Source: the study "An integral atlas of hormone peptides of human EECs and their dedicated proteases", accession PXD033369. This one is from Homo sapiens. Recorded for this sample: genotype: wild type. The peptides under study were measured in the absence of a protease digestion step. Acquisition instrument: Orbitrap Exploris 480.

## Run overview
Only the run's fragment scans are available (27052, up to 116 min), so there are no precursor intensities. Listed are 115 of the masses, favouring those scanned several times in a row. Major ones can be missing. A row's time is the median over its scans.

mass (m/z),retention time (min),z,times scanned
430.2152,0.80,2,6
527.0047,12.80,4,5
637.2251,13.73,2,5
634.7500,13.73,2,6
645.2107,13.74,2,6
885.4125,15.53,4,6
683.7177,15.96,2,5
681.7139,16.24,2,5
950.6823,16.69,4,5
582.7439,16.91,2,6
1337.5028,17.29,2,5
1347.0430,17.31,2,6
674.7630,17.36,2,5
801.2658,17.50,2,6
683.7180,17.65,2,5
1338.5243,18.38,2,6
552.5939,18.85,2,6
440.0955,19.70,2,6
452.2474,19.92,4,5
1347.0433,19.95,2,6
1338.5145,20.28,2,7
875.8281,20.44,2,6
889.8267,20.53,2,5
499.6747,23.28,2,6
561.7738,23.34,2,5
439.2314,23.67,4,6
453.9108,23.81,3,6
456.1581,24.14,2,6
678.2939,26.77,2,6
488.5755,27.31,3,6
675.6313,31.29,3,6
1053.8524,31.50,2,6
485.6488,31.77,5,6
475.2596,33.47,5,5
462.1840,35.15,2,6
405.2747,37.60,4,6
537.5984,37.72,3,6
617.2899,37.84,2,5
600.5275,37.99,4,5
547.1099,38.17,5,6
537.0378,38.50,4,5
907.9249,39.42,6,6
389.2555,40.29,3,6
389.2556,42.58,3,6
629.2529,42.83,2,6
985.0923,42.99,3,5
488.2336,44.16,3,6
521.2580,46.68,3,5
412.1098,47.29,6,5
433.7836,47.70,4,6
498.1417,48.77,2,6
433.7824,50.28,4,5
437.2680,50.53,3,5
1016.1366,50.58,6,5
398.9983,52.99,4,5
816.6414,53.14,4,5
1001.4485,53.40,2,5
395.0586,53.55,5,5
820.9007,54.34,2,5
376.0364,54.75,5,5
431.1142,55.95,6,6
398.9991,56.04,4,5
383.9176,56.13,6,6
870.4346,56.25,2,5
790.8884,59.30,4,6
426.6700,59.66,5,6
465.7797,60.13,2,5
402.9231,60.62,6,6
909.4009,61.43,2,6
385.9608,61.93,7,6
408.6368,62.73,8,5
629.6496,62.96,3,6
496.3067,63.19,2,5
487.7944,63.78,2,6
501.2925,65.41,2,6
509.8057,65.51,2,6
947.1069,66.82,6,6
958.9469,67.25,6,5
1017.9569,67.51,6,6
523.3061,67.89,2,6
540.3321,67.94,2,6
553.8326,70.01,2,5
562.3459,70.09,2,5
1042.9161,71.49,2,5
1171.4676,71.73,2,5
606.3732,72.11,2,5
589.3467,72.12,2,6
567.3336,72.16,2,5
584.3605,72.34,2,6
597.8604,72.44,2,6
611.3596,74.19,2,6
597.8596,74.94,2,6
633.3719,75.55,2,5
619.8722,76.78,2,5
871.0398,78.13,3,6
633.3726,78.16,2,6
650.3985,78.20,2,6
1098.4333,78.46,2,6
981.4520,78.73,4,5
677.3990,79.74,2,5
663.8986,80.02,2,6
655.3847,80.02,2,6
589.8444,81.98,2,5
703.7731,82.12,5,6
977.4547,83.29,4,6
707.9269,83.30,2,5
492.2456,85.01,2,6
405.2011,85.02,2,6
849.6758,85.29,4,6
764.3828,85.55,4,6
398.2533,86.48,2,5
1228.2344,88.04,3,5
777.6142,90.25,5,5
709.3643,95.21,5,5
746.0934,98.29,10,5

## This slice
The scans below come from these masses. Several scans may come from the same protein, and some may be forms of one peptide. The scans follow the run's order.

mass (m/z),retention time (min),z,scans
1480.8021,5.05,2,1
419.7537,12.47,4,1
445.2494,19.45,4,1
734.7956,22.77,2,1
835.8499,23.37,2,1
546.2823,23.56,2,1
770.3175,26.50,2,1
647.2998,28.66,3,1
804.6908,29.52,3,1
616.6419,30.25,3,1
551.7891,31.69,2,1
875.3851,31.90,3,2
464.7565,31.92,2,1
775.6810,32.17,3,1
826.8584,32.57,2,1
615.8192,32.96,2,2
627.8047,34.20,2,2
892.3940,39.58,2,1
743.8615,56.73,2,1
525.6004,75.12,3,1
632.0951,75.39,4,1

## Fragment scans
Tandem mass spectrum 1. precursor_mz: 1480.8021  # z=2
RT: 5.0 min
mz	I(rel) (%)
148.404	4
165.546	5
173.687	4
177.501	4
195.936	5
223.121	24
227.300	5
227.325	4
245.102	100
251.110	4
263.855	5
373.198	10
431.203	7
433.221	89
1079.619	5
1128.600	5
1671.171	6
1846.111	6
Proposed peptides: not identified

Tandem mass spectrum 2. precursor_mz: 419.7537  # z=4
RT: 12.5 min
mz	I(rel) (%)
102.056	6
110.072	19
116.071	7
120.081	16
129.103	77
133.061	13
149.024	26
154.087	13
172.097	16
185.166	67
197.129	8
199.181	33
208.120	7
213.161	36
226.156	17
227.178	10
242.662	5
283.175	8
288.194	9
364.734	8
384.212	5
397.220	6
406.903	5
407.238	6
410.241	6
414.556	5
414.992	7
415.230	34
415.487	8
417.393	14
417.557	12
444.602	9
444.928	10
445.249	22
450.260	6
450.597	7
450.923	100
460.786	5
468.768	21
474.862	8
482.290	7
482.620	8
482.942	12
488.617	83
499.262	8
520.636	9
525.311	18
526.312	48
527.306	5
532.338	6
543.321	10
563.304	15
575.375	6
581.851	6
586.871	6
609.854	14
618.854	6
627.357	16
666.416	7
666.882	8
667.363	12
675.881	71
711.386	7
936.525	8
Proposed peptides:
1. VLLPKKTESHKPGKN (very strong, 99%)
Assignments:
m/z 133.061: y1
m/z 415.230: y4
m/z 208.120: y4²⁺
m/z 543.321: y5
m/z 384.212: y7²⁺
m/z 499.262: y9²⁺
m/z 563.304: y10²⁺
m/z 627.357: y11²⁺
m/z 675.881: y12²⁺
m/z 450.923: y12³⁺
m/z 488.617: y13³⁺
m/z 526.312: y14³⁺
m/z 213.161: b2
m/z 397.220: y4-H2O
m/z 666.882: y12-H2O²⁺
m/z 667.363: y12-NH3²⁺
m/z 185.166: a2
m/z 199.181: LL-CO internal
m/z 226.156: PK internal
m/z 227.178: LL internal
m/z 283.175: KPG internal
m/z 102.056: imm. E
m/z 110.072: imm. H

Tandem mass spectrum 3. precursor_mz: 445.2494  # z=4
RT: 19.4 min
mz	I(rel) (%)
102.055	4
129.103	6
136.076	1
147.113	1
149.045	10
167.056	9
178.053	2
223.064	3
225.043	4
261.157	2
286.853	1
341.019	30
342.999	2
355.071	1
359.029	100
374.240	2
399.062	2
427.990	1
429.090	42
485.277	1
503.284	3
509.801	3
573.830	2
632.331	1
Proposed peptides:
1. KIKEKYIDQEELNK (strong, 90%)
Assignments:
m/z 147.113: y1
m/z 261.157: y2
m/z 374.240: y3
m/z 503.284: y4
m/z 632.331: y5
m/z 509.801: b8²⁺
m/z 573.830: b9²⁺
m/z 129.103: y1-H2O
m/z 485.277: y4-H2O
m/z 102.055: imm. E
m/z 136.076: imm. Y

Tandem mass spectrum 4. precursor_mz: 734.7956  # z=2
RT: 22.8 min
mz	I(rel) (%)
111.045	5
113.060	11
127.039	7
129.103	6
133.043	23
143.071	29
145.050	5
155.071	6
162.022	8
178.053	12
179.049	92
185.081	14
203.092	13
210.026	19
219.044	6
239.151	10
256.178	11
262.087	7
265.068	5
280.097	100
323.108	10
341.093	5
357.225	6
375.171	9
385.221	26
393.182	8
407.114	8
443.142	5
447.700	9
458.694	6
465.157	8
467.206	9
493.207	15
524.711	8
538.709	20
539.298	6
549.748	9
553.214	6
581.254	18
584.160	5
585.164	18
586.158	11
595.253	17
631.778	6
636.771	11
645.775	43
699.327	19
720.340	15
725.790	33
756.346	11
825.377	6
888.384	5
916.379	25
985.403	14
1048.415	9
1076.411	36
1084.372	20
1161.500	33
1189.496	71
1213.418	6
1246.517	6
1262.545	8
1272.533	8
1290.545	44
Proposed peptides:
1. VREPGC(cam)GC(cam)C(cam)LTC(cam) (very strong, 99%)
Assignments:
m/z 179.049: y1
m/z 280.097: y2
m/z 393.182: y3
m/z 553.214: y4
m/z 1084.372: y9
m/z 1213.418: y10
m/z 256.178: b2
m/z 385.221: b3
m/z 539.298: b5
m/z 699.327: b6
m/z 756.346: b7
m/z 916.379: b8
m/z 458.694: b8²⁺
m/z 1076.411: b9
m/z 538.709: b9²⁺
m/z 1189.496: b10
m/z 595.253: b10²⁺
m/z 1290.545: b11
m/z 645.775: b11²⁺
m/z 262.087: y2-H2O
m/z 375.171: y3-H2O
m/z 239.151: b2-NH3
m/z 1272.533: b11-H2O
m/z 636.771: b11-H2O²⁺
m/z 357.225: a3
m/z 888.384: a8
m/z 1048.415: a9
m/z 1161.500: a10
m/z 1262.545: a11
m/z 725.790: p-H2O²⁺
m/z 133.043: imm. C(cam)

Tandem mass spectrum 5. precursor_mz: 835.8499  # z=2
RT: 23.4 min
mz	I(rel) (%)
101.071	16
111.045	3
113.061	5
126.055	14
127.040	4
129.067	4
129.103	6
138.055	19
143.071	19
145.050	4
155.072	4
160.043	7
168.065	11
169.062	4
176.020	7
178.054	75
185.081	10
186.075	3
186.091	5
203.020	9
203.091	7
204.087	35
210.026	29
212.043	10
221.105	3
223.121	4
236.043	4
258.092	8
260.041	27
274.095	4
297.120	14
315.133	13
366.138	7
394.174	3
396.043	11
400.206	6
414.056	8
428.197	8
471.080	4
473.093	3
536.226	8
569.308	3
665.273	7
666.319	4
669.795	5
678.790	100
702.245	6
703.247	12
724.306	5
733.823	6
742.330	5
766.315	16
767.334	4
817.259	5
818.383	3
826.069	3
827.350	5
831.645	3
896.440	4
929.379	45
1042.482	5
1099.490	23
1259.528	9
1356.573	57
Proposed peptides:
1. EGQPC(cam)GIYTERC(cam)GSG (very strong, 99%)
Assignments:
m/z 536.226: y5
m/z 665.273: y6
m/z 766.315: y7
m/z 929.379: y8
m/z 1042.482: y9
m/z 1099.490: y10
m/z 1259.528: y11
m/z 1356.573: y12
m/z 678.790: y12²⁺
m/z 315.133: b3
m/z 742.330: b7
m/z 669.795: y12-H2O²⁺
m/z 733.823: y13-H2O²⁺
m/z 169.062: b2-H2O
m/z 297.120: b3-H2O
m/z 394.174: b4-H2O
m/z 724.306: b7-H2O
m/z 827.350: p-NH3²⁺
m/z 258.092: PC(cam) internal
m/z 428.197: PC(cam)GI internal
m/z 101.071: imm. Q

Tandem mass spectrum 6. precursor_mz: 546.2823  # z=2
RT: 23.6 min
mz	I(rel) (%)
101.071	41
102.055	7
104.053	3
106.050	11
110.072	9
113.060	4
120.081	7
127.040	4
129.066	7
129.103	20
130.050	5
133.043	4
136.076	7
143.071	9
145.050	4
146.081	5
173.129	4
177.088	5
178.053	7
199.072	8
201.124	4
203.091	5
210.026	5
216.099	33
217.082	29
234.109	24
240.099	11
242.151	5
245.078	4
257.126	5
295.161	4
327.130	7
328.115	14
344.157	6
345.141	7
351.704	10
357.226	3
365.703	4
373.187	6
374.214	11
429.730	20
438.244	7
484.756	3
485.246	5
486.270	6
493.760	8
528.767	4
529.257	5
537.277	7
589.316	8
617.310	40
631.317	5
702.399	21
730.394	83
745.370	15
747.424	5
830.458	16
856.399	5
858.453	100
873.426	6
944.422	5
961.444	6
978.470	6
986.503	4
Proposed peptides:
1. ISREMLQQS (very strong, 99%)
Assignments:
m/z 106.050: y1
m/z 234.109: y2
m/z 978.470: y8
m/z 201.124: b2
m/z 357.226: b3
m/z 486.270: b4
m/z 617.310: b5
m/z 730.394: b6
m/z 365.703: b6²⁺
m/z 858.453: b7
m/z 429.730: b7²⁺
m/z 493.760: b8²⁺
m/z 216.099: y2-H2O
m/z 217.082: y2-NH3
m/z 344.157: y3-H2O
m/z 345.141: y3-NH3
m/z 873.426: y7-H2O
m/z 961.444: y8-NH3
m/z 484.756: b8-H2O²⁺
m/z 485.246: b8-NH3²⁺
m/z 173.129: a2
m/z 589.316: a5
m/z 702.399: a6
m/z 830.458: a7
m/z 537.277: p-H2O²⁺
m/z 242.151: LQ internal
m/z 257.126: QQ internal
m/z 373.187: SRE internal
m/z 101.071: imm. Q
m/z 102.055: imm. E
m/z 104.053: imm. M

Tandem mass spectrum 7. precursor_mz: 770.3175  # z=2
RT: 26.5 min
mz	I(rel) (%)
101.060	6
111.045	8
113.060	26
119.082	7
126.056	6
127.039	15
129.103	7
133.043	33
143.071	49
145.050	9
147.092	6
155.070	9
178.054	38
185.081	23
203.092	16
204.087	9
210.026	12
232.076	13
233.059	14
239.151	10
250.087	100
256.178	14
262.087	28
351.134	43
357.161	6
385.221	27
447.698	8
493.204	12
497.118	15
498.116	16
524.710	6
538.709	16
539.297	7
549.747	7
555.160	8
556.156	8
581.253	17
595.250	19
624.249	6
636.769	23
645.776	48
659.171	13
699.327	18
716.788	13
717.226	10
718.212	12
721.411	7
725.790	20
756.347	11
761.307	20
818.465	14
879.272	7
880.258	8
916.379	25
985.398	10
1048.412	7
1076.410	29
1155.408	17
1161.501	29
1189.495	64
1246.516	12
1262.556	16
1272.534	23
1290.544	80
Against scan 4, the neutral mass is about 71.04 Da heavier. The peaks in common include scan 4's b7, b8, b9, b9²⁺, b10, b10²⁺, b11 and b11²⁺. Shifted by that mass: scan 4's y1 to 250.087 (y2 here), y2 to 351.134 (y3 here), y4 to 624.249 (y5 here), y9 to 1155.408 (y10 here).
Proposed peptides:
1. VREPGC(cam)GC(cam)C(cam)LTC(cam)A (very strong, 99%)
Assignments:
m/z 250.087: y2
m/z 351.134: y3
m/z 624.249: y5
m/z 1155.408: y10
m/z 256.178: b2
m/z 385.221: b3
m/z 539.297: b5
m/z 699.327: b6
m/z 756.347: b7
m/z 916.379: b8
m/z 1076.410: b9
m/z 538.709: b9²⁺
m/z 1189.495: b10
m/z 595.250: b10²⁺
m/z 1290.544: b11
m/z 645.776: b11²⁺
m/z 725.790: b12²⁺
m/z 232.076: y2-H2O
m/z 239.151: b2-NH3
m/z 1272.534: b11-H2O
m/z 636.769: b11-H2O²⁺
m/z 716.788: b12-H2O²⁺
m/z 1048.412: a9
m/z 1161.501: a10
m/z 1262.556: a11
m/z 761.307: p-H2O²⁺
m/z 262.087: TC(cam) internal
m/z 133.043: imm. C(cam)

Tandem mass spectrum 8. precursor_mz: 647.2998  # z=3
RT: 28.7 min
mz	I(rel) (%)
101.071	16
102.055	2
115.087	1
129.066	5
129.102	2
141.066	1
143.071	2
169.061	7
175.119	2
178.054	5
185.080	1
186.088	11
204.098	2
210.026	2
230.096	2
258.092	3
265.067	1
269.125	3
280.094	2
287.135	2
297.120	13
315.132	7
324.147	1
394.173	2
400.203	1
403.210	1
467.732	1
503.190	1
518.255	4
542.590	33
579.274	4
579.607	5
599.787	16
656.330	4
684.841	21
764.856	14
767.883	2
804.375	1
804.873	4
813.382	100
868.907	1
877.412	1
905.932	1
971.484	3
Proposed peptides:
1. EGQPC(cam)GIYTERC(cam)GSGLR (very strong, 99%)
Assignments:
m/z 175.119: y1
m/z 403.210: y7²⁺
m/z 467.732: y8²⁺
m/z 518.255: y9²⁺
m/z 599.787: y10²⁺
m/z 656.330: y11²⁺
m/z 684.841: y12²⁺
m/z 764.856: y13²⁺
m/z 813.382: y14²⁺
m/z 542.590: y14³⁺
m/z 877.412: y15²⁺
m/z 315.132: b3
m/z 804.375: y14-H2O²⁺
m/z 804.873: y14-NH3²⁺
m/z 868.907: y15-NH3²⁺
m/z 169.061: b2-H2O
m/z 297.120: b3-H2O
m/z 394.173: b4-H2O
m/z 102.055: a1
m/z 287.135: a3
m/z 186.088: GQ internal
m/z 230.096: PC(cam)-CO internal
m/z 258.092: PC(cam) internal
m/z 101.071: imm. Q

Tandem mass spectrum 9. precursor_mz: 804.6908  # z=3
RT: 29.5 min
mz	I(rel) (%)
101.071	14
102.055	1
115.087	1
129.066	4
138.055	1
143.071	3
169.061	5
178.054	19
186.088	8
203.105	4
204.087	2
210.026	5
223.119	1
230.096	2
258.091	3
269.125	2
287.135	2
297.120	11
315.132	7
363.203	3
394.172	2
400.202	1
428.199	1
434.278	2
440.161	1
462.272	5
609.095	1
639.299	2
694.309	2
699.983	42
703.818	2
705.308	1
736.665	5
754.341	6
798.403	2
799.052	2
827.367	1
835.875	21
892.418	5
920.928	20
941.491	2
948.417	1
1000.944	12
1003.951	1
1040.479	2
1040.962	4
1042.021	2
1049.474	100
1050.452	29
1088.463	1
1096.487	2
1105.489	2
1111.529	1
Relative to scan 8, the neutral mass is about 472.17 Da heavier. The peaks in common include that scan's b3. Moved by the same mass, divided by the ion's charge: scan 8's y7²⁺ to 639.299 (y11²⁺ here), y8²⁺ to 703.818 (y12²⁺ here), y9²⁺ to 754.341 (y13²⁺ here), y10²⁺ to 835.875 (y14²⁺ here), y11²⁺ to 892.418 (y15²⁺ here).
Proposed peptides:
1. EGQPC(cam)GIYTERC(cam)GSGLRC(cam)QPS (strong, 90%)
Assignments:
m/z 203.105: y2
m/z 639.299: y11²⁺
m/z 703.818: y12²⁺
m/z 754.341: y13²⁺
m/z 835.875: y14²⁺
m/z 892.418: y15²⁺
m/z 920.928: y16²⁺
m/z 1000.944: y17²⁺
m/z 1049.474: y18²⁺
m/z 699.983: y18³⁺
m/z 315.132: b3
m/z 1105.489: b19²⁺
m/z 400.202: y7-H2O²⁺
m/z 827.367: y14-NH3²⁺
m/z 1040.962: y18-NH3²⁺
m/z 169.061: b2-H2O
m/z 297.120: b3-H2O
m/z 394.172: b4-H2O
m/z 1096.487: b19-H2O²⁺
m/z 102.055: a1
m/z 287.135: a3
m/z 186.088: GQ internal
m/z 230.096: PC(cam)-CO internal
m/z 258.091: PC(cam) internal
m/z 428.199: PC(cam)GI internal
m/z 101.071: imm. Q

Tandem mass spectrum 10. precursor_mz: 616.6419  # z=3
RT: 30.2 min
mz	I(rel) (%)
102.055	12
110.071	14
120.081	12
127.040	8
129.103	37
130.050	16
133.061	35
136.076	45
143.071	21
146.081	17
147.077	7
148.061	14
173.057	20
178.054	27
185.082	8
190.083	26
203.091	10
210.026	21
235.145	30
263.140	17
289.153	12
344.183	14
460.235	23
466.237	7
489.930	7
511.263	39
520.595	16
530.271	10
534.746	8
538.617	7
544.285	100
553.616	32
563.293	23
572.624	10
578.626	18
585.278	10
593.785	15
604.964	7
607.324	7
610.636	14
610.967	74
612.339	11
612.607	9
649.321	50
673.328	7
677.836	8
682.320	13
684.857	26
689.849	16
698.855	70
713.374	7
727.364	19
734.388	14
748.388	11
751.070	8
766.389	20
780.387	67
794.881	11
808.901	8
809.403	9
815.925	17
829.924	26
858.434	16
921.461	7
Proposed peptides:
1. (ac)-SRYGRYGGETKVYVGN (very strong, 99%)
Assignments:
m/z 133.061: y1
m/z 190.083: y2
m/z 289.153: y3
m/z 130.050: b1
m/z 534.746: b9²⁺
m/z 585.278: b10²⁺
m/z 649.321: b11²⁺
m/z 698.855: b12²⁺
m/z 780.387: b13²⁺
m/z 829.924: b14²⁺
m/z 858.434: b15²⁺
m/z 173.057: y2-NH3
m/z 689.849: b12-H2O²⁺
m/z 102.055: a1
m/z 610.636: p-H2O³⁺
m/z 610.967: p-NH3³⁺
m/z 235.145: VY-CO internal
m/z 263.140: VY internal
m/z 136.076: imm. Y

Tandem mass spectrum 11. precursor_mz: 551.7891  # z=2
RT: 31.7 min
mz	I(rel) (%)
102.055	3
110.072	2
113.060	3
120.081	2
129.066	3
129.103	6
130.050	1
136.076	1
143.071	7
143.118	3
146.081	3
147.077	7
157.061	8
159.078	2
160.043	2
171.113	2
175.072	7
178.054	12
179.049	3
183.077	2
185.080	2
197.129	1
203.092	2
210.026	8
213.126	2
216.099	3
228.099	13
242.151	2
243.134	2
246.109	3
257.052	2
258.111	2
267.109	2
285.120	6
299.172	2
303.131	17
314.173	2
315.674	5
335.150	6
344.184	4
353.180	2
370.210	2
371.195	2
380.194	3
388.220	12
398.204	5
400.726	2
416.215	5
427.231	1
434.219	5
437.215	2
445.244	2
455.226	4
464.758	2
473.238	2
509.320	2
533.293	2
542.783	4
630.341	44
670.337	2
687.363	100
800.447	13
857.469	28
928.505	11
Proposed peptides:
1. SSAGLGPVVRC(cam) (very strong, 99%)
Assignments:
m/z 179.049: y1
m/z 335.150: y2
m/z 434.219: y3
m/z 533.293: y4
m/z 630.341: y5
m/z 315.674: y5²⁺
m/z 687.363: y6
m/z 344.184: y6²⁺
m/z 800.447: y7
m/z 400.726: y7²⁺
m/z 857.469: y8
m/z 928.505: y9
m/z 464.758: y9²⁺
m/z 175.072: b2
m/z 246.109: b3
m/z 303.131: b4
m/z 416.215: b5
m/z 473.238: b6
m/z 670.337: y6-NH3
m/z 157.061: b2-H2O
m/z 228.099: b3-H2O
m/z 285.120: b4-H2O
m/z 398.204: b5-H2O
m/z 455.226: b6-H2O
m/z 147.077: a2
m/z 388.220: a5
m/z 445.244: a6
m/z 542.783: p-H2O²⁺
m/z 129.066: AG internal
m/z 143.118: GL-CO internal
m/z 159.078: SA internal
m/z 171.113: GL internal
m/z 197.129: PV internal
m/z 216.099: SAG internal
m/z 242.151: AGL internal
m/z 299.172: AGLG internal

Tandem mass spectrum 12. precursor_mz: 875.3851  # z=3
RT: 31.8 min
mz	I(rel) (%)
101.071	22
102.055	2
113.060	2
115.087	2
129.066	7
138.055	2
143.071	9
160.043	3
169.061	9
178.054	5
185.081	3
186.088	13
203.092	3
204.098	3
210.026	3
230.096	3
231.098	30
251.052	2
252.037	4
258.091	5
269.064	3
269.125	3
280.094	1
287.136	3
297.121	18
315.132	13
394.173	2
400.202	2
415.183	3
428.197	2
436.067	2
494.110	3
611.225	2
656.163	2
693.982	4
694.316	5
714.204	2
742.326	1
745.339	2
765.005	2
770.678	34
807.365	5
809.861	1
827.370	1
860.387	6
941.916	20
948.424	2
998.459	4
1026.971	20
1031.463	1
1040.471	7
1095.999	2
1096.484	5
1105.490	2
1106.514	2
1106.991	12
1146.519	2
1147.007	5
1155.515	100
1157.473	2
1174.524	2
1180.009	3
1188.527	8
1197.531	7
Compared with scan 9, this peptide measures about 212.08 Da heavier. Recurring here: that scan's b3 and b19²⁺. Shifted by that mass, divided by the ion's charge: scan 9's y2 to 415.183 (y4 here), y11²⁺ to 745.339 (y13²⁺ here), y12²⁺ to 809.861 (y14²⁺ here), y13²⁺ to 860.387 (y15²⁺ here), y14²⁺ to 941.916 (y16²⁺ here).
Proposed peptides:
1. EGQPC(cam)GIYTERC(cam)GSGLRC(cam)QPSPD (strong, 90%)
Assignments:
m/z 231.098: y2
m/z 415.183: y4
m/z 745.339: y13²⁺
m/z 809.861: y14²⁺
m/z 860.387: y15²⁺
m/z 941.916: y16²⁺
m/z 998.459: y17²⁺
m/z 1026.971: y18²⁺
m/z 1106.991: y19²⁺
m/z 1155.515: y20²⁺
m/z 770.678: y20³⁺
m/z 315.132: b3
m/z 742.326: b7
m/z 1105.490: b19²⁺
m/z 1197.531: b21²⁺
m/z 1146.519: y20-H2O²⁺
m/z 1147.007: y20-NH3²⁺
m/z 169.061: b2-H2O
m/z 297.121: b3-H2O
m/z 394.173: b4-H2O
m/z 611.225: b6-H2O
m/z 1096.484: b19-H2O²⁺
m/z 1188.527: b21-H2O²⁺
m/z 102.055: a1
m/z 287.136: a3
m/z 186.088: GQ internal
m/z 230.096: PC(cam)-CO internal
m/z 258.091: PC(cam) internal
m/z 428.197: PC(cam)GI internal
m/z 101.071: imm. Q

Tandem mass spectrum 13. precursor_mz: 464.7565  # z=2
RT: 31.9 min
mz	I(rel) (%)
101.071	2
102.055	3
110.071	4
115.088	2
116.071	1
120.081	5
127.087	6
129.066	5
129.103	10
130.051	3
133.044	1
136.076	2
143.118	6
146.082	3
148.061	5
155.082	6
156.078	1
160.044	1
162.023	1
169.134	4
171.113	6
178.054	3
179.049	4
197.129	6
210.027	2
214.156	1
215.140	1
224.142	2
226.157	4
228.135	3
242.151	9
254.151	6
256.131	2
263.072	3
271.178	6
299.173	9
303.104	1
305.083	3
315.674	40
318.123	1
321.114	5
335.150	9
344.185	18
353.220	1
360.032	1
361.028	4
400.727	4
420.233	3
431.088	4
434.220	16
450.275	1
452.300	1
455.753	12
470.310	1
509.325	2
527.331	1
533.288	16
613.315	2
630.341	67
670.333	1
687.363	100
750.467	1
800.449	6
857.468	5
Compared with scan 11, the neutral mass is about 174.07 Da lighter. Recurring here: scan 11's y4, y5, y5²⁺, y6, y6²⁺, y7, y7²⁺ and y8. Shifted by that mass: scan 11's b4 to 129.066 (b2 here), b5 to 242.151 (b3 here), b6 to 299.173 (b4 here).
Proposed peptides:
1. AGLGPVVRC(cam) (very strong, 99%)
Assignments:
m/z 179.049: y1
m/z 335.150: y2
m/z 434.220: y3
m/z 533.288: y4
m/z 630.341: y5
m/z 315.674: y5²⁺
m/z 687.363: y6
m/z 344.185: y6²⁺
m/z 800.449: y7
m/z 400.727: y7²⁺
m/z 857.468: y8
m/z 129.066: b2
m/z 242.151: b3
m/z 299.173: b4
m/z 750.467: b8
m/z 318.123: y2-NH3
m/z 613.315: y5-NH3
m/z 670.333: y6-NH3
m/z 224.142: b3-H2O
m/z 101.071: a2
m/z 214.156: a3
m/z 271.178: a4
m/z 455.753: p-H2O²⁺
m/z 127.087: GP-CO internal
m/z 143.118: GL-CO internal
m/z 155.082: GP internal
m/z 169.134: PV-CO internal
m/z 171.113: GL internal
m/z 197.129: PV internal
m/z 228.135: GLG internal
m/z 254.151: GPV internal
m/z 353.220: GPVV internal
m/z 452.300: PVVR internal
m/z 133.044: imm. C(cam)

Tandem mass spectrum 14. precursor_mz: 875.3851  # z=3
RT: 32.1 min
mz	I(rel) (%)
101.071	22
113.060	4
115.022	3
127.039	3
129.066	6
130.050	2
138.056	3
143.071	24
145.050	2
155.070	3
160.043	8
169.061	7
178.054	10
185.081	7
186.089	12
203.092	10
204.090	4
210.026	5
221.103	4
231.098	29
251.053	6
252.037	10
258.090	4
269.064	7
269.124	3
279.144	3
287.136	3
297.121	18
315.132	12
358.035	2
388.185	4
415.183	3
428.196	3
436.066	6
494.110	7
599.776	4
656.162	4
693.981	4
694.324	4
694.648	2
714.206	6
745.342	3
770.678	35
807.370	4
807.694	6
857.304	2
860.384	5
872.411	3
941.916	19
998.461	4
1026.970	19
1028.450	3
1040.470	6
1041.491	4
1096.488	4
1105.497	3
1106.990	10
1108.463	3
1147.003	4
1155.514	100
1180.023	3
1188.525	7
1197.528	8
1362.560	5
Same precursor as scan 12 and at about the same time. Recurring here: scan 12's y13²⁺, y15²⁺, y16²⁺, y17²⁺, y18²⁺, y19²⁺, y20²⁺ and y20³⁺.
Proposed peptides:
1. EGQPC(cam)GIYTERC(cam)GSGLRC(cam)QPSPD (strong, 90%)
Assignments:
m/z 231.098: y2
m/z 415.183: y4
m/z 745.342: y13²⁺
m/z 860.384: y15²⁺
m/z 941.916: y16²⁺
m/z 998.461: y17²⁺
m/z 1026.970: y18²⁺
m/z 1106.990: y19²⁺
m/z 1155.514: y20²⁺
m/z 770.678: y20³⁺
m/z 315.132: b3
m/z 1105.497: b19²⁺
m/z 1197.528: b21²⁺
m/z 1147.003: y20-NH3²⁺
m/z 169.061: b2-H2O
m/z 297.121: b3-H2O
m/z 1096.488: b19-H2O²⁺
m/z 1188.525: b21-H2O²⁺
m/z 287.136: a3
m/z 186.089: GQ internal
m/z 258.090: PC(cam) internal
m/z 428.196: PC(cam)GI internal
m/z 101.071: imm. Q

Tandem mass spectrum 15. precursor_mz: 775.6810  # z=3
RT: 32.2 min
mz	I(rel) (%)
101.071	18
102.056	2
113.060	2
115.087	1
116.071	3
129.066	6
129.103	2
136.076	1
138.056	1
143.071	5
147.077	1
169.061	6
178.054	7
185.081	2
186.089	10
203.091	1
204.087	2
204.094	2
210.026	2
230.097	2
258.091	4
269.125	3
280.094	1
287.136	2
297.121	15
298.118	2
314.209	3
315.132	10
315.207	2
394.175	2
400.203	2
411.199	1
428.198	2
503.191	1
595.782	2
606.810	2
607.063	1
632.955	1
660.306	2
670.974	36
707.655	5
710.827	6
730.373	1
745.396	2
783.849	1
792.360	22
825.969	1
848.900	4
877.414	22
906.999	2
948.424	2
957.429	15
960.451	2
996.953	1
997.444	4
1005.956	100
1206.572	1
Against scan 9, the neutral mass is about 87.03 Da lighter. Recurring here: scan 9's b3. Moved by the same mass, divided by the ion's charge: that scan's y2 to 116.071 (y1 here), y11²⁺ to 595.782 (y10²⁺ here), y12²⁺ to 660.306 (y11²⁺ here), y13²⁺ to 710.827 (y12²⁺ here), y14²⁺ to 792.360 (y13²⁺ here).
Proposed peptides:
1. EGQPC(cam)GIYTERC(cam)GSGLRC(cam)QP (very strong, 99%)
Assignments:
m/z 116.071: y1
m/z 730.373: y6
m/z 595.782: y10²⁺
m/z 660.306: y11²⁺
m/z 710.827: y12²⁺
m/z 792.360: y13²⁺
m/z 848.900: y14²⁺
m/z 877.414: y15²⁺
m/z 957.429: y16²⁺
m/z 1005.956: y17²⁺
m/z 670.974: y17³⁺
m/z 315.132: b3
m/z 400.203: y7-H2O²⁺
m/z 783.849: y13-NH3²⁺
m/z 948.424: y16-H2O²⁺
m/z 996.953: y17-H2O²⁺
m/z 997.444: y17-NH3²⁺
m/z 169.061: b2-H2O
m/z 297.121: b3-H2O
m/z 394.175: b4-H2O
m/z 102.056: a1
m/z 287.136: a3
m/z 186.089: GQ internal
m/z 230.097: PC(cam)-CO internal
m/z 258.091: PC(cam) internal
m/z 428.198: PC(cam)GI internal
m/z 101.071: imm. Q
m/z 136.076: imm. Y

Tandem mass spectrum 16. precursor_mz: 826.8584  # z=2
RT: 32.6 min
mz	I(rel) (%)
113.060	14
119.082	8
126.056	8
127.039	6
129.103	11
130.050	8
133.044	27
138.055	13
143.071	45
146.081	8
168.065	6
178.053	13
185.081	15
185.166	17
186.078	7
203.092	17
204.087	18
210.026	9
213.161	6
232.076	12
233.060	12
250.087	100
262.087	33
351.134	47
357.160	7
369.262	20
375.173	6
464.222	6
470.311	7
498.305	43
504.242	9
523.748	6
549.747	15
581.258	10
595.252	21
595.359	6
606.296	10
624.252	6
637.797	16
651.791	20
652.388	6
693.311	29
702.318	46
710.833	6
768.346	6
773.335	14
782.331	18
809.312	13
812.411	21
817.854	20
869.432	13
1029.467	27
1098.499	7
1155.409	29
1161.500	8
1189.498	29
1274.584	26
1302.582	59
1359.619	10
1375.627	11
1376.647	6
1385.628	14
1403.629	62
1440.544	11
Against scan 7, this peptide measures about 113.08 Da heavier. Recurring here: that scan's y2, y3, y5 and y10. Moved by the same mass: that scan's b2 to 369.262 (b3 here), b3 to 498.305 (b4 here), b5 to 652.388 (b6 here), b6 to 812.411 (b7 here), b7 to 869.432 (b8 here).
Proposed peptides:
1. LVREPGC(cam)GC(cam)C(cam)LTC(cam)A (very strong, 99%)
Assignments:
m/z 250.087: y2
m/z 351.134: y3
m/z 464.222: y4
m/z 624.252: y5
m/z 1155.409: y10
m/z 1440.544: y12
m/z 213.161: b2
m/z 369.262: b3
m/z 498.305: b4
m/z 595.359: b5
m/z 652.388: b6
m/z 812.411: b7
m/z 869.432: b8
m/z 1029.467: b9
m/z 1189.498: b10
m/z 595.252: b10²⁺
m/z 1302.582: b11
m/z 651.791: b11²⁺
m/z 1403.629: b12
m/z 702.318: b12²⁺
m/z 782.331: b13²⁺
m/z 232.076: y2-H2O
m/z 1385.628: b12-H2O
m/z 693.311: b12-H2O²⁺
m/z 773.335: b13-H2O²⁺
m/z 185.166: a2
m/z 470.311: a4
m/z 1161.500: a10
m/z 1274.584: a11
m/z 1375.627: a12
m/z 817.854: p-H2O²⁺
m/z 262.087: TC(cam) internal
m/z 357.160: C(cam)LT-H2O internal
m/z 375.173: C(cam)LT internal
m/z 133.044: imm. C(cam)

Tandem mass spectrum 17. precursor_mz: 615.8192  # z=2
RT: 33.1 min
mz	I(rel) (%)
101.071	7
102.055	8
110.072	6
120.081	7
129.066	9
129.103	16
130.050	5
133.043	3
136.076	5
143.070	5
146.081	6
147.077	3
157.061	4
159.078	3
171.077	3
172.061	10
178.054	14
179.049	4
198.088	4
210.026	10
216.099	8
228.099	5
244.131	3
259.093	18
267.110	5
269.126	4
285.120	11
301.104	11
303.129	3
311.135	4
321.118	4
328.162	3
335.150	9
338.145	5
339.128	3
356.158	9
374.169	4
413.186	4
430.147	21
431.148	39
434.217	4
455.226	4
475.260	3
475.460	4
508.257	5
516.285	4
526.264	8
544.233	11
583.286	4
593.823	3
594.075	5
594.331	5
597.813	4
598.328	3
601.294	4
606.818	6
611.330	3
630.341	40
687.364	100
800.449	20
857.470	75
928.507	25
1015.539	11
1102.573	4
Against scan 11, the neutral mass is about 128.06 Da heavier. Shared peaks include scan 11's y1, y2, y3, y5, y6, y7, y8 and y9. Moved by the same mass: that scan's b2 to 303.129 (b4 here), b3 to 374.169 (b5 here), b6 to 601.294 (b8 here).
Proposed peptides:
1. GASSAGLGPVVRC(cam) (very strong, 99%)
Assignments:
m/z 179.049: y1
m/z 335.150: y2
m/z 434.217: y3
m/z 630.341: y5
m/z 687.364: y6
m/z 800.449: y7
m/z 857.470: y8
m/z 928.507: y9
m/z 1015.539: y10
m/z 1102.573: y11
m/z 129.066: b2
m/z 216.099: b3
m/z 303.129: b4
m/z 374.169: b5
m/z 601.294: b8
m/z 198.088: b3-H2O
m/z 285.120: b4-H2O
m/z 356.158: b5-H2O
m/z 526.264: b7-H2O
m/z 583.286: b8-H2O
m/z 101.071: a2
m/z 606.818: p-H2O²⁺
m/z 159.078: AS internal
m/z 133.043: imm. C(cam)

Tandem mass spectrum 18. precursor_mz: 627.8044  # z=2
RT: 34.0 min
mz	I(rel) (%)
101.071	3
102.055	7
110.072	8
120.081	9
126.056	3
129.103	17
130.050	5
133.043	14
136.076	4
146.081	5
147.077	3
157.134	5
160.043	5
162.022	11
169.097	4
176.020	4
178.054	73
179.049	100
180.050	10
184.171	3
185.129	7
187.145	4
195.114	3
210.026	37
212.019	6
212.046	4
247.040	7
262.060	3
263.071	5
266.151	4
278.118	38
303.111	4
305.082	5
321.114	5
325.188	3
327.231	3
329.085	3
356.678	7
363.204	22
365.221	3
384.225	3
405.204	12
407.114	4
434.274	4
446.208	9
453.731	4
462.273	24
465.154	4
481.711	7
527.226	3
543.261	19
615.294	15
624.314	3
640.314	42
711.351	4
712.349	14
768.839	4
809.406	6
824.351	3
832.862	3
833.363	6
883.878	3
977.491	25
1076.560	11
Proposed peptides:
1. ALAQC(cam)APPPAVC(cam) (very strong, 99%)
Assignments:
m/z 179.049: y1
m/z 278.118: y2
m/z 446.208: y4
m/z 543.261: y5
m/z 640.314: y6
m/z 711.351: y7
m/z 185.129: b2
m/z 384.225: b4
m/z 615.294: b6
m/z 712.349: b7
m/z 809.406: b8
m/z 977.491: b10
m/z 1076.560: b11
m/z 527.226: b5-NH3
m/z 157.134: a2
m/z 169.097: AP internal
m/z 195.114: PP internal
m/z 266.151: APP internal
m/z 363.204: APPP internal
m/z 365.221: PPAV internal
m/z 462.273: PPPAV internal
m/z 101.071: imm. Q
m/z 133.043: imm. C(cam)

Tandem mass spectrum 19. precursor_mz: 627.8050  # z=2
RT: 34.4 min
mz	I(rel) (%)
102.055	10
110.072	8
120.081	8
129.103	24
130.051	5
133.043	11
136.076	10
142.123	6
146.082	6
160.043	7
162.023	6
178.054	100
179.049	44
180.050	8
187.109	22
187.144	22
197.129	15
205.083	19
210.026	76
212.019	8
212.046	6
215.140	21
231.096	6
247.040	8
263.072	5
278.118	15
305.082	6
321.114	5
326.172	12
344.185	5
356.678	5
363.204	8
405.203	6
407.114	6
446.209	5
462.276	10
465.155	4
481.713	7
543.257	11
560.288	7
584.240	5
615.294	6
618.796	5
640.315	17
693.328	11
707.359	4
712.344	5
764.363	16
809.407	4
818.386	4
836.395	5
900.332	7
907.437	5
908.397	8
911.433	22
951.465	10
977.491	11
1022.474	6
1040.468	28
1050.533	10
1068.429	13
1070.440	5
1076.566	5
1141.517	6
Same precursor as scan 18 and at about the same time. The peaks in common include that scan's b8, b10, b11, y1, y2, y4, y5 and y6.
Proposed peptides:
1. ALAQC(cam)APPPAVC(cam) (strong, 90%)
Assignments:
m/z 179.049: y1
m/z 278.118: y2
m/z 446.209: y4
m/z 543.257: y5
m/z 640.315: y6
m/z 615.294: b6
m/z 712.344: b7
m/z 809.407: b8
m/z 977.491: b10
m/z 1076.566: b11
m/z 618.796: p-H2O²⁺
m/z 133.043: imm. C(cam)
m/z 180.050: y1 iso1
Probably co-isolated: LTEFAKTC(cam)VAD, charge 2, m/z 627.81; its peaks: y2 205.083, b2 215.140, b3 344.185, y6 693.328, y7 764.363, y8 911.433, b8 951.465, b9 1050.533, y10 1141.517

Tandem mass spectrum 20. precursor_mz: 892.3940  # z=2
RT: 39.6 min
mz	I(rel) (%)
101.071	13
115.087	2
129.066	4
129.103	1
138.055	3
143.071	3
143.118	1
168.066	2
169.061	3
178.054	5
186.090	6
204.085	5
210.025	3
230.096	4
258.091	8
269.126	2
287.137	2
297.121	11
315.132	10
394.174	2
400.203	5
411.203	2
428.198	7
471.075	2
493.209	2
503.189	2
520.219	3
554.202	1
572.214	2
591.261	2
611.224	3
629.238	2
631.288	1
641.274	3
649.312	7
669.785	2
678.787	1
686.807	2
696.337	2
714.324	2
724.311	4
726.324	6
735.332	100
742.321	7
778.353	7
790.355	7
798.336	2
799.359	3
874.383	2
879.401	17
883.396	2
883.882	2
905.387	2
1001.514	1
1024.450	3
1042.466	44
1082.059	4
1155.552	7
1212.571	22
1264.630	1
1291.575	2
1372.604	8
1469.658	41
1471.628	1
Compared with scan 5, the neutral mass is about 113.09 Da heavier. The peaks in common include that scan's b3 and b7. Shifted by that mass: that scan's y5 to 649.312 (y6 here), y6 to 778.353 (y7 here), y7 to 879.401 (y8 here), y8 to 1042.466 (y9 here), y9 to 1155.552 (y10 here).
Proposed peptides:
1. EGQPC(cam)GIYTERC(cam)GSGL (very strong, 99%)
Assignments:
m/z 493.209: y5
m/z 649.312: y6
m/z 778.353: y7
m/z 879.401: y8
m/z 1042.466: y9
m/z 1155.552: y10
m/z 1212.571: y11
m/z 1372.604: y12
m/z 686.807: y12²⁺
m/z 1469.658: y13
m/z 735.332: y13²⁺
m/z 799.359: y14²⁺
m/z 315.132: b3
m/z 572.214: b5
m/z 629.238: b6
m/z 742.321: b7
m/z 905.387: b8
m/z 1291.575: b11
m/z 798.336: b14²⁺
m/z 1024.450: y9-H2O
m/z 726.324: y13-H2O²⁺
m/z 790.355: y14-H2O²⁺
m/z 169.061: b2-H2O
m/z 297.121: b3-H2O
m/z 394.174: b4-H2O
m/z 554.202: b5-H2O
m/z 611.224: b6-H2O
m/z 724.311: b7-H2O
m/z 287.137: a3
m/z 714.324: a7
m/z 883.396: p-H2O²⁺
m/z 883.882: p-NH3²⁺
m/z 186.090: GQ internal
m/z 230.096: PC(cam)-CO internal
m/z 258.091: PC(cam) internal
m/z 428.198: PC(cam)GI internal
m/z 591.261: PC(cam)GIY internal
m/z 101.071: imm. Q

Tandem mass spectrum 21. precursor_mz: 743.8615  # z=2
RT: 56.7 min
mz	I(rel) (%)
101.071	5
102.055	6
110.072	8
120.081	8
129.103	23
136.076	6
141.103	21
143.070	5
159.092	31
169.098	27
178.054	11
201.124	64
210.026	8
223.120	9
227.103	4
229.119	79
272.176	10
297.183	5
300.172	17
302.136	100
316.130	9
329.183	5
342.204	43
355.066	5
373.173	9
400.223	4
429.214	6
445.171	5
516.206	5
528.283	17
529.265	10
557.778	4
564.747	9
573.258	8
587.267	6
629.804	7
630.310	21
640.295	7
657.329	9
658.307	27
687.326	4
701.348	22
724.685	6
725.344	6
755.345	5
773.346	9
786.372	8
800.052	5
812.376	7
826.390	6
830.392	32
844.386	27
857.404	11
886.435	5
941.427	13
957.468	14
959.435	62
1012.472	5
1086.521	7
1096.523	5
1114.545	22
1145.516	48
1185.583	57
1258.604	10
Proposed peptides:
1. DILWEEAKEAPAD (very strong, 99%)
Assignments:
m/z 302.136: y3
m/z 373.173: y4
m/z 630.310: y6
m/z 701.348: y7
m/z 830.392: y8
m/z 959.435: y9
m/z 1145.516: y10
m/z 573.258: y10²⁺
m/z 1258.604: y11
m/z 629.804: y11²⁺
m/z 229.119: b2
m/z 342.204: b3
m/z 528.283: b4
m/z 657.329: b5
m/z 786.372: b6
m/z 857.404: b7
m/z 1114.545: b9
m/z 557.778: b9²⁺
m/z 1185.583: b10
m/z 812.376: y8-H2O
m/z 941.427: y9-H2O
m/z 564.747: y10-NH3²⁺
m/z 201.124: a2
m/z 141.103: AP-CO internal
m/z 169.098: AP internal
m/z 272.176: LW-CO internal
m/z 300.172: LW internal
m/z 316.130: WE internal
m/z 329.183: EAK internal
m/z 400.223: AKEA internal
m/z 429.214: LWE internal
m/z 445.171: WEE internal
m/z 102.055: imm. E
m/z 159.092: imm. W

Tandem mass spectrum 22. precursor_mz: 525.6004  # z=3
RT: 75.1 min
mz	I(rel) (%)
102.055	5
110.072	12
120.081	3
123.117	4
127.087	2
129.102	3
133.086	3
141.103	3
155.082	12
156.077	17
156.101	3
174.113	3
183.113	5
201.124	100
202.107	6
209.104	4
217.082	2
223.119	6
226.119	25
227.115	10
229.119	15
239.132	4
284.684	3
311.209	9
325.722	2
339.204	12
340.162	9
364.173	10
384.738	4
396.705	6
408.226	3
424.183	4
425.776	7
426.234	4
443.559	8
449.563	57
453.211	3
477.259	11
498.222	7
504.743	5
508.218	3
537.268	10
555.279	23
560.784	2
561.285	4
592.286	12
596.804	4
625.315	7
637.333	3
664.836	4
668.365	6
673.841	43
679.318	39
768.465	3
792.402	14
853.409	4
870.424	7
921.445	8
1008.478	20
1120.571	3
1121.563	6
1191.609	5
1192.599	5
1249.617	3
Proposed peptides:
1. DLPGALSELSDLHAH (very strong, 99%)
Assignments:
m/z 156.077: y1
m/z 227.115: y2
m/z 364.173: y3
m/z 477.259: y4
m/z 239.132: y4²⁺
m/z 592.286: y5
m/z 679.318: y6
m/z 340.162: y6²⁺
m/z 792.402: y7
m/z 396.705: y7²⁺
m/z 921.445: y8
m/z 1008.478: y9
m/z 504.743: y9²⁺
m/z 1121.563: y10
m/z 561.285: y10²⁺
m/z 1192.599: y11
m/z 596.804: y11²⁺
m/z 1249.617: y12
m/z 625.315: y12²⁺
m/z 673.841: y13²⁺
m/z 449.563: y13³⁺
m/z 229.119: b2
m/z 209.104: y2-H2O
m/z 664.836: y13-H2O²⁺
m/z 201.124: a2
m/z 127.087: PG-CO internal
m/z 155.082: PG internal
m/z 217.082: SE internal
m/z 226.119: PGA internal
m/z 339.204: LPGA internal
m/z 426.234: PGALS internal
m/z 453.211: SDLH internal
m/z 555.279: PGALSE internal
m/z 102.055: imm. E
m/z 110.072: imm. H

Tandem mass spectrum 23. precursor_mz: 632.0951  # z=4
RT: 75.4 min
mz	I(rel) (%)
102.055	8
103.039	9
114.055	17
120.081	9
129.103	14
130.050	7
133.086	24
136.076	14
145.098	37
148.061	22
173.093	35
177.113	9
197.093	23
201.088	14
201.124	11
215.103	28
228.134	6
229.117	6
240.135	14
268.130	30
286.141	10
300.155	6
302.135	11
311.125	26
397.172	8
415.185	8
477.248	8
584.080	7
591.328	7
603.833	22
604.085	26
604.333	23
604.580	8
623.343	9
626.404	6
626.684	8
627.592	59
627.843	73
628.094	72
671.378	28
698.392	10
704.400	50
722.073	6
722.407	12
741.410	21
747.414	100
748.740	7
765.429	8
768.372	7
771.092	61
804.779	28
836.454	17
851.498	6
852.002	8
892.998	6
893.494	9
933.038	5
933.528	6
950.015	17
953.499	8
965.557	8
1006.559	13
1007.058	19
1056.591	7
Proposed peptides:
1. (ac)-ATAEVLNIGKKLYEGKTKEVYE (very strong, 99%)
Assignments:
m/z 148.061: y1
m/z 311.125: y2
m/z 953.499: y8
m/z 477.248: y8²⁺
m/z 836.454: y14²⁺
m/z 892.998: y15²⁺
m/z 950.015: y16²⁺
m/z 1006.559: y17²⁺
m/z 671.378: y17³⁺
m/z 704.400: y18³⁺
m/z 747.414: y19³⁺
m/z 771.092: y20³⁺
m/z 804.779: y21³⁺
m/z 603.833: y21⁴⁺
m/z 114.055: b1
m/z 215.103: b2
m/z 286.141: b3
m/z 415.185: b4
m/z 130.050: y1-H2O
m/z 197.093: b2-H2O
m/z 268.130: b3-H2O
m/z 397.172: b4-H2O
m/z 627.592: p-H2O⁴⁺
m/z 627.843: p-NH3⁴⁺
m/z 145.098: TA-CO internal
m/z 173.093: TA internal
m/z 201.088: AE internal
m/z 201.124: EV-CO internal
m/z 228.134: LN internal
m/z 229.117: EV internal
m/z 300.155: AEV internal
m/z 302.135: TAE internal
m/z 102.055: imm. E
m/z 136.076: imm. Y
m/z 604.085: y21⁴⁺ iso1
m/z 604.333: y21⁴⁺ iso2
m/z 604.580: y21⁴⁺ iso3
m/z 628.094: p-NH3⁴⁺ iso1
m/z 893.494: y15²⁺ iso1
m/z 1007.058: y17²⁺ iso1

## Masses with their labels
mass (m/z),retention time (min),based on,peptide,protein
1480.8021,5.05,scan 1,unknown,-
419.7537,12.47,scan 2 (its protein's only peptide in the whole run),VLLPKKTESHKPGKN,H2AC21 (rests on one peptide)
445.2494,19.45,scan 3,KIKEKYIDQEELNK,HSP90AB1 (or a close relative)
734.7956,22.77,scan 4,VREPGC(cam)GC(cam)C(cam)LTC(cam),IGFBP3
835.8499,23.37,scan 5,EGQPC(cam)GIYTERC(cam)GSG,IGFBP3
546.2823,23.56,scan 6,ISREMLQQS,HSP90AB1 (or a close relative)
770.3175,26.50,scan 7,VREPGC(cam)GC(cam)C(cam)LTC(cam)A,IGFBP3
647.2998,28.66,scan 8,EGQPC(cam)GIYTERC(cam)GSGLR,IGFBP3
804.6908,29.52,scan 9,EGQPC(cam)GIYTERC(cam)GSGLRC(cam)QPS,IGFBP3
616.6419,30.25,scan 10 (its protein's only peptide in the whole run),(ac)-SRYGRYGGETKVYVGN,SRSF7 (rests on one peptide)
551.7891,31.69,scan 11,SSAGLGPVVRC(cam),IGFBP3
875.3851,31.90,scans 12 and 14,EGQPC(cam)GIYTERC(cam)GSGLRC(cam)QPSPD,IGFBP3
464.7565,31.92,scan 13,AGLGPVVRC(cam),IGFBP3
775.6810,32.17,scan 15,EGQPC(cam)GIYTERC(cam)GSGLRC(cam)QP,IGFBP3
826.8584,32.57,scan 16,LVREPGC(cam)GC(cam)C(cam)LTC(cam)A,IGFBP3
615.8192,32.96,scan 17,GASSAGLGPVVRC(cam),IGFBP3
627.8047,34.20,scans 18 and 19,ALAQC(cam)APPPAVC(cam),IGFBP3
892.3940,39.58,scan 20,EGQPC(cam)GIYTERC(cam)GSGL,IGFBP3
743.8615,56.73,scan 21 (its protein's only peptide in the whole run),DILWEEAKEAPAD,GHRL (rests on one peptide)
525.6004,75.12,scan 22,DLPGALSELSDLHAH,"HBA of Bos taurus (or a close relative), a contaminant"
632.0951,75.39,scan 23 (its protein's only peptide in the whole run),(ac)-ATAEVLNIGKKLYEGKTKEVYE,PAICS (rests on one peptide)

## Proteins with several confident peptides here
- Scans 3 and 6: 2 peptides of Heat shock protein HSP 90-beta (HSP90AB1, P08238). These scans cover residues 271-284 and 390-398 of its 724 residues. Each could also come from a close relative.
- Scans 4, 5, 7, 8, 9, 11, 12, 13, 14, 15, 16, 17, 18, 19 and 20: 13 peptides of Insulin-like growth factor-binding protein 3 (IGFBP3, P17936). These scans cover residues 28-40, 47-58, 61-74 and 77-99 of its 291 residues.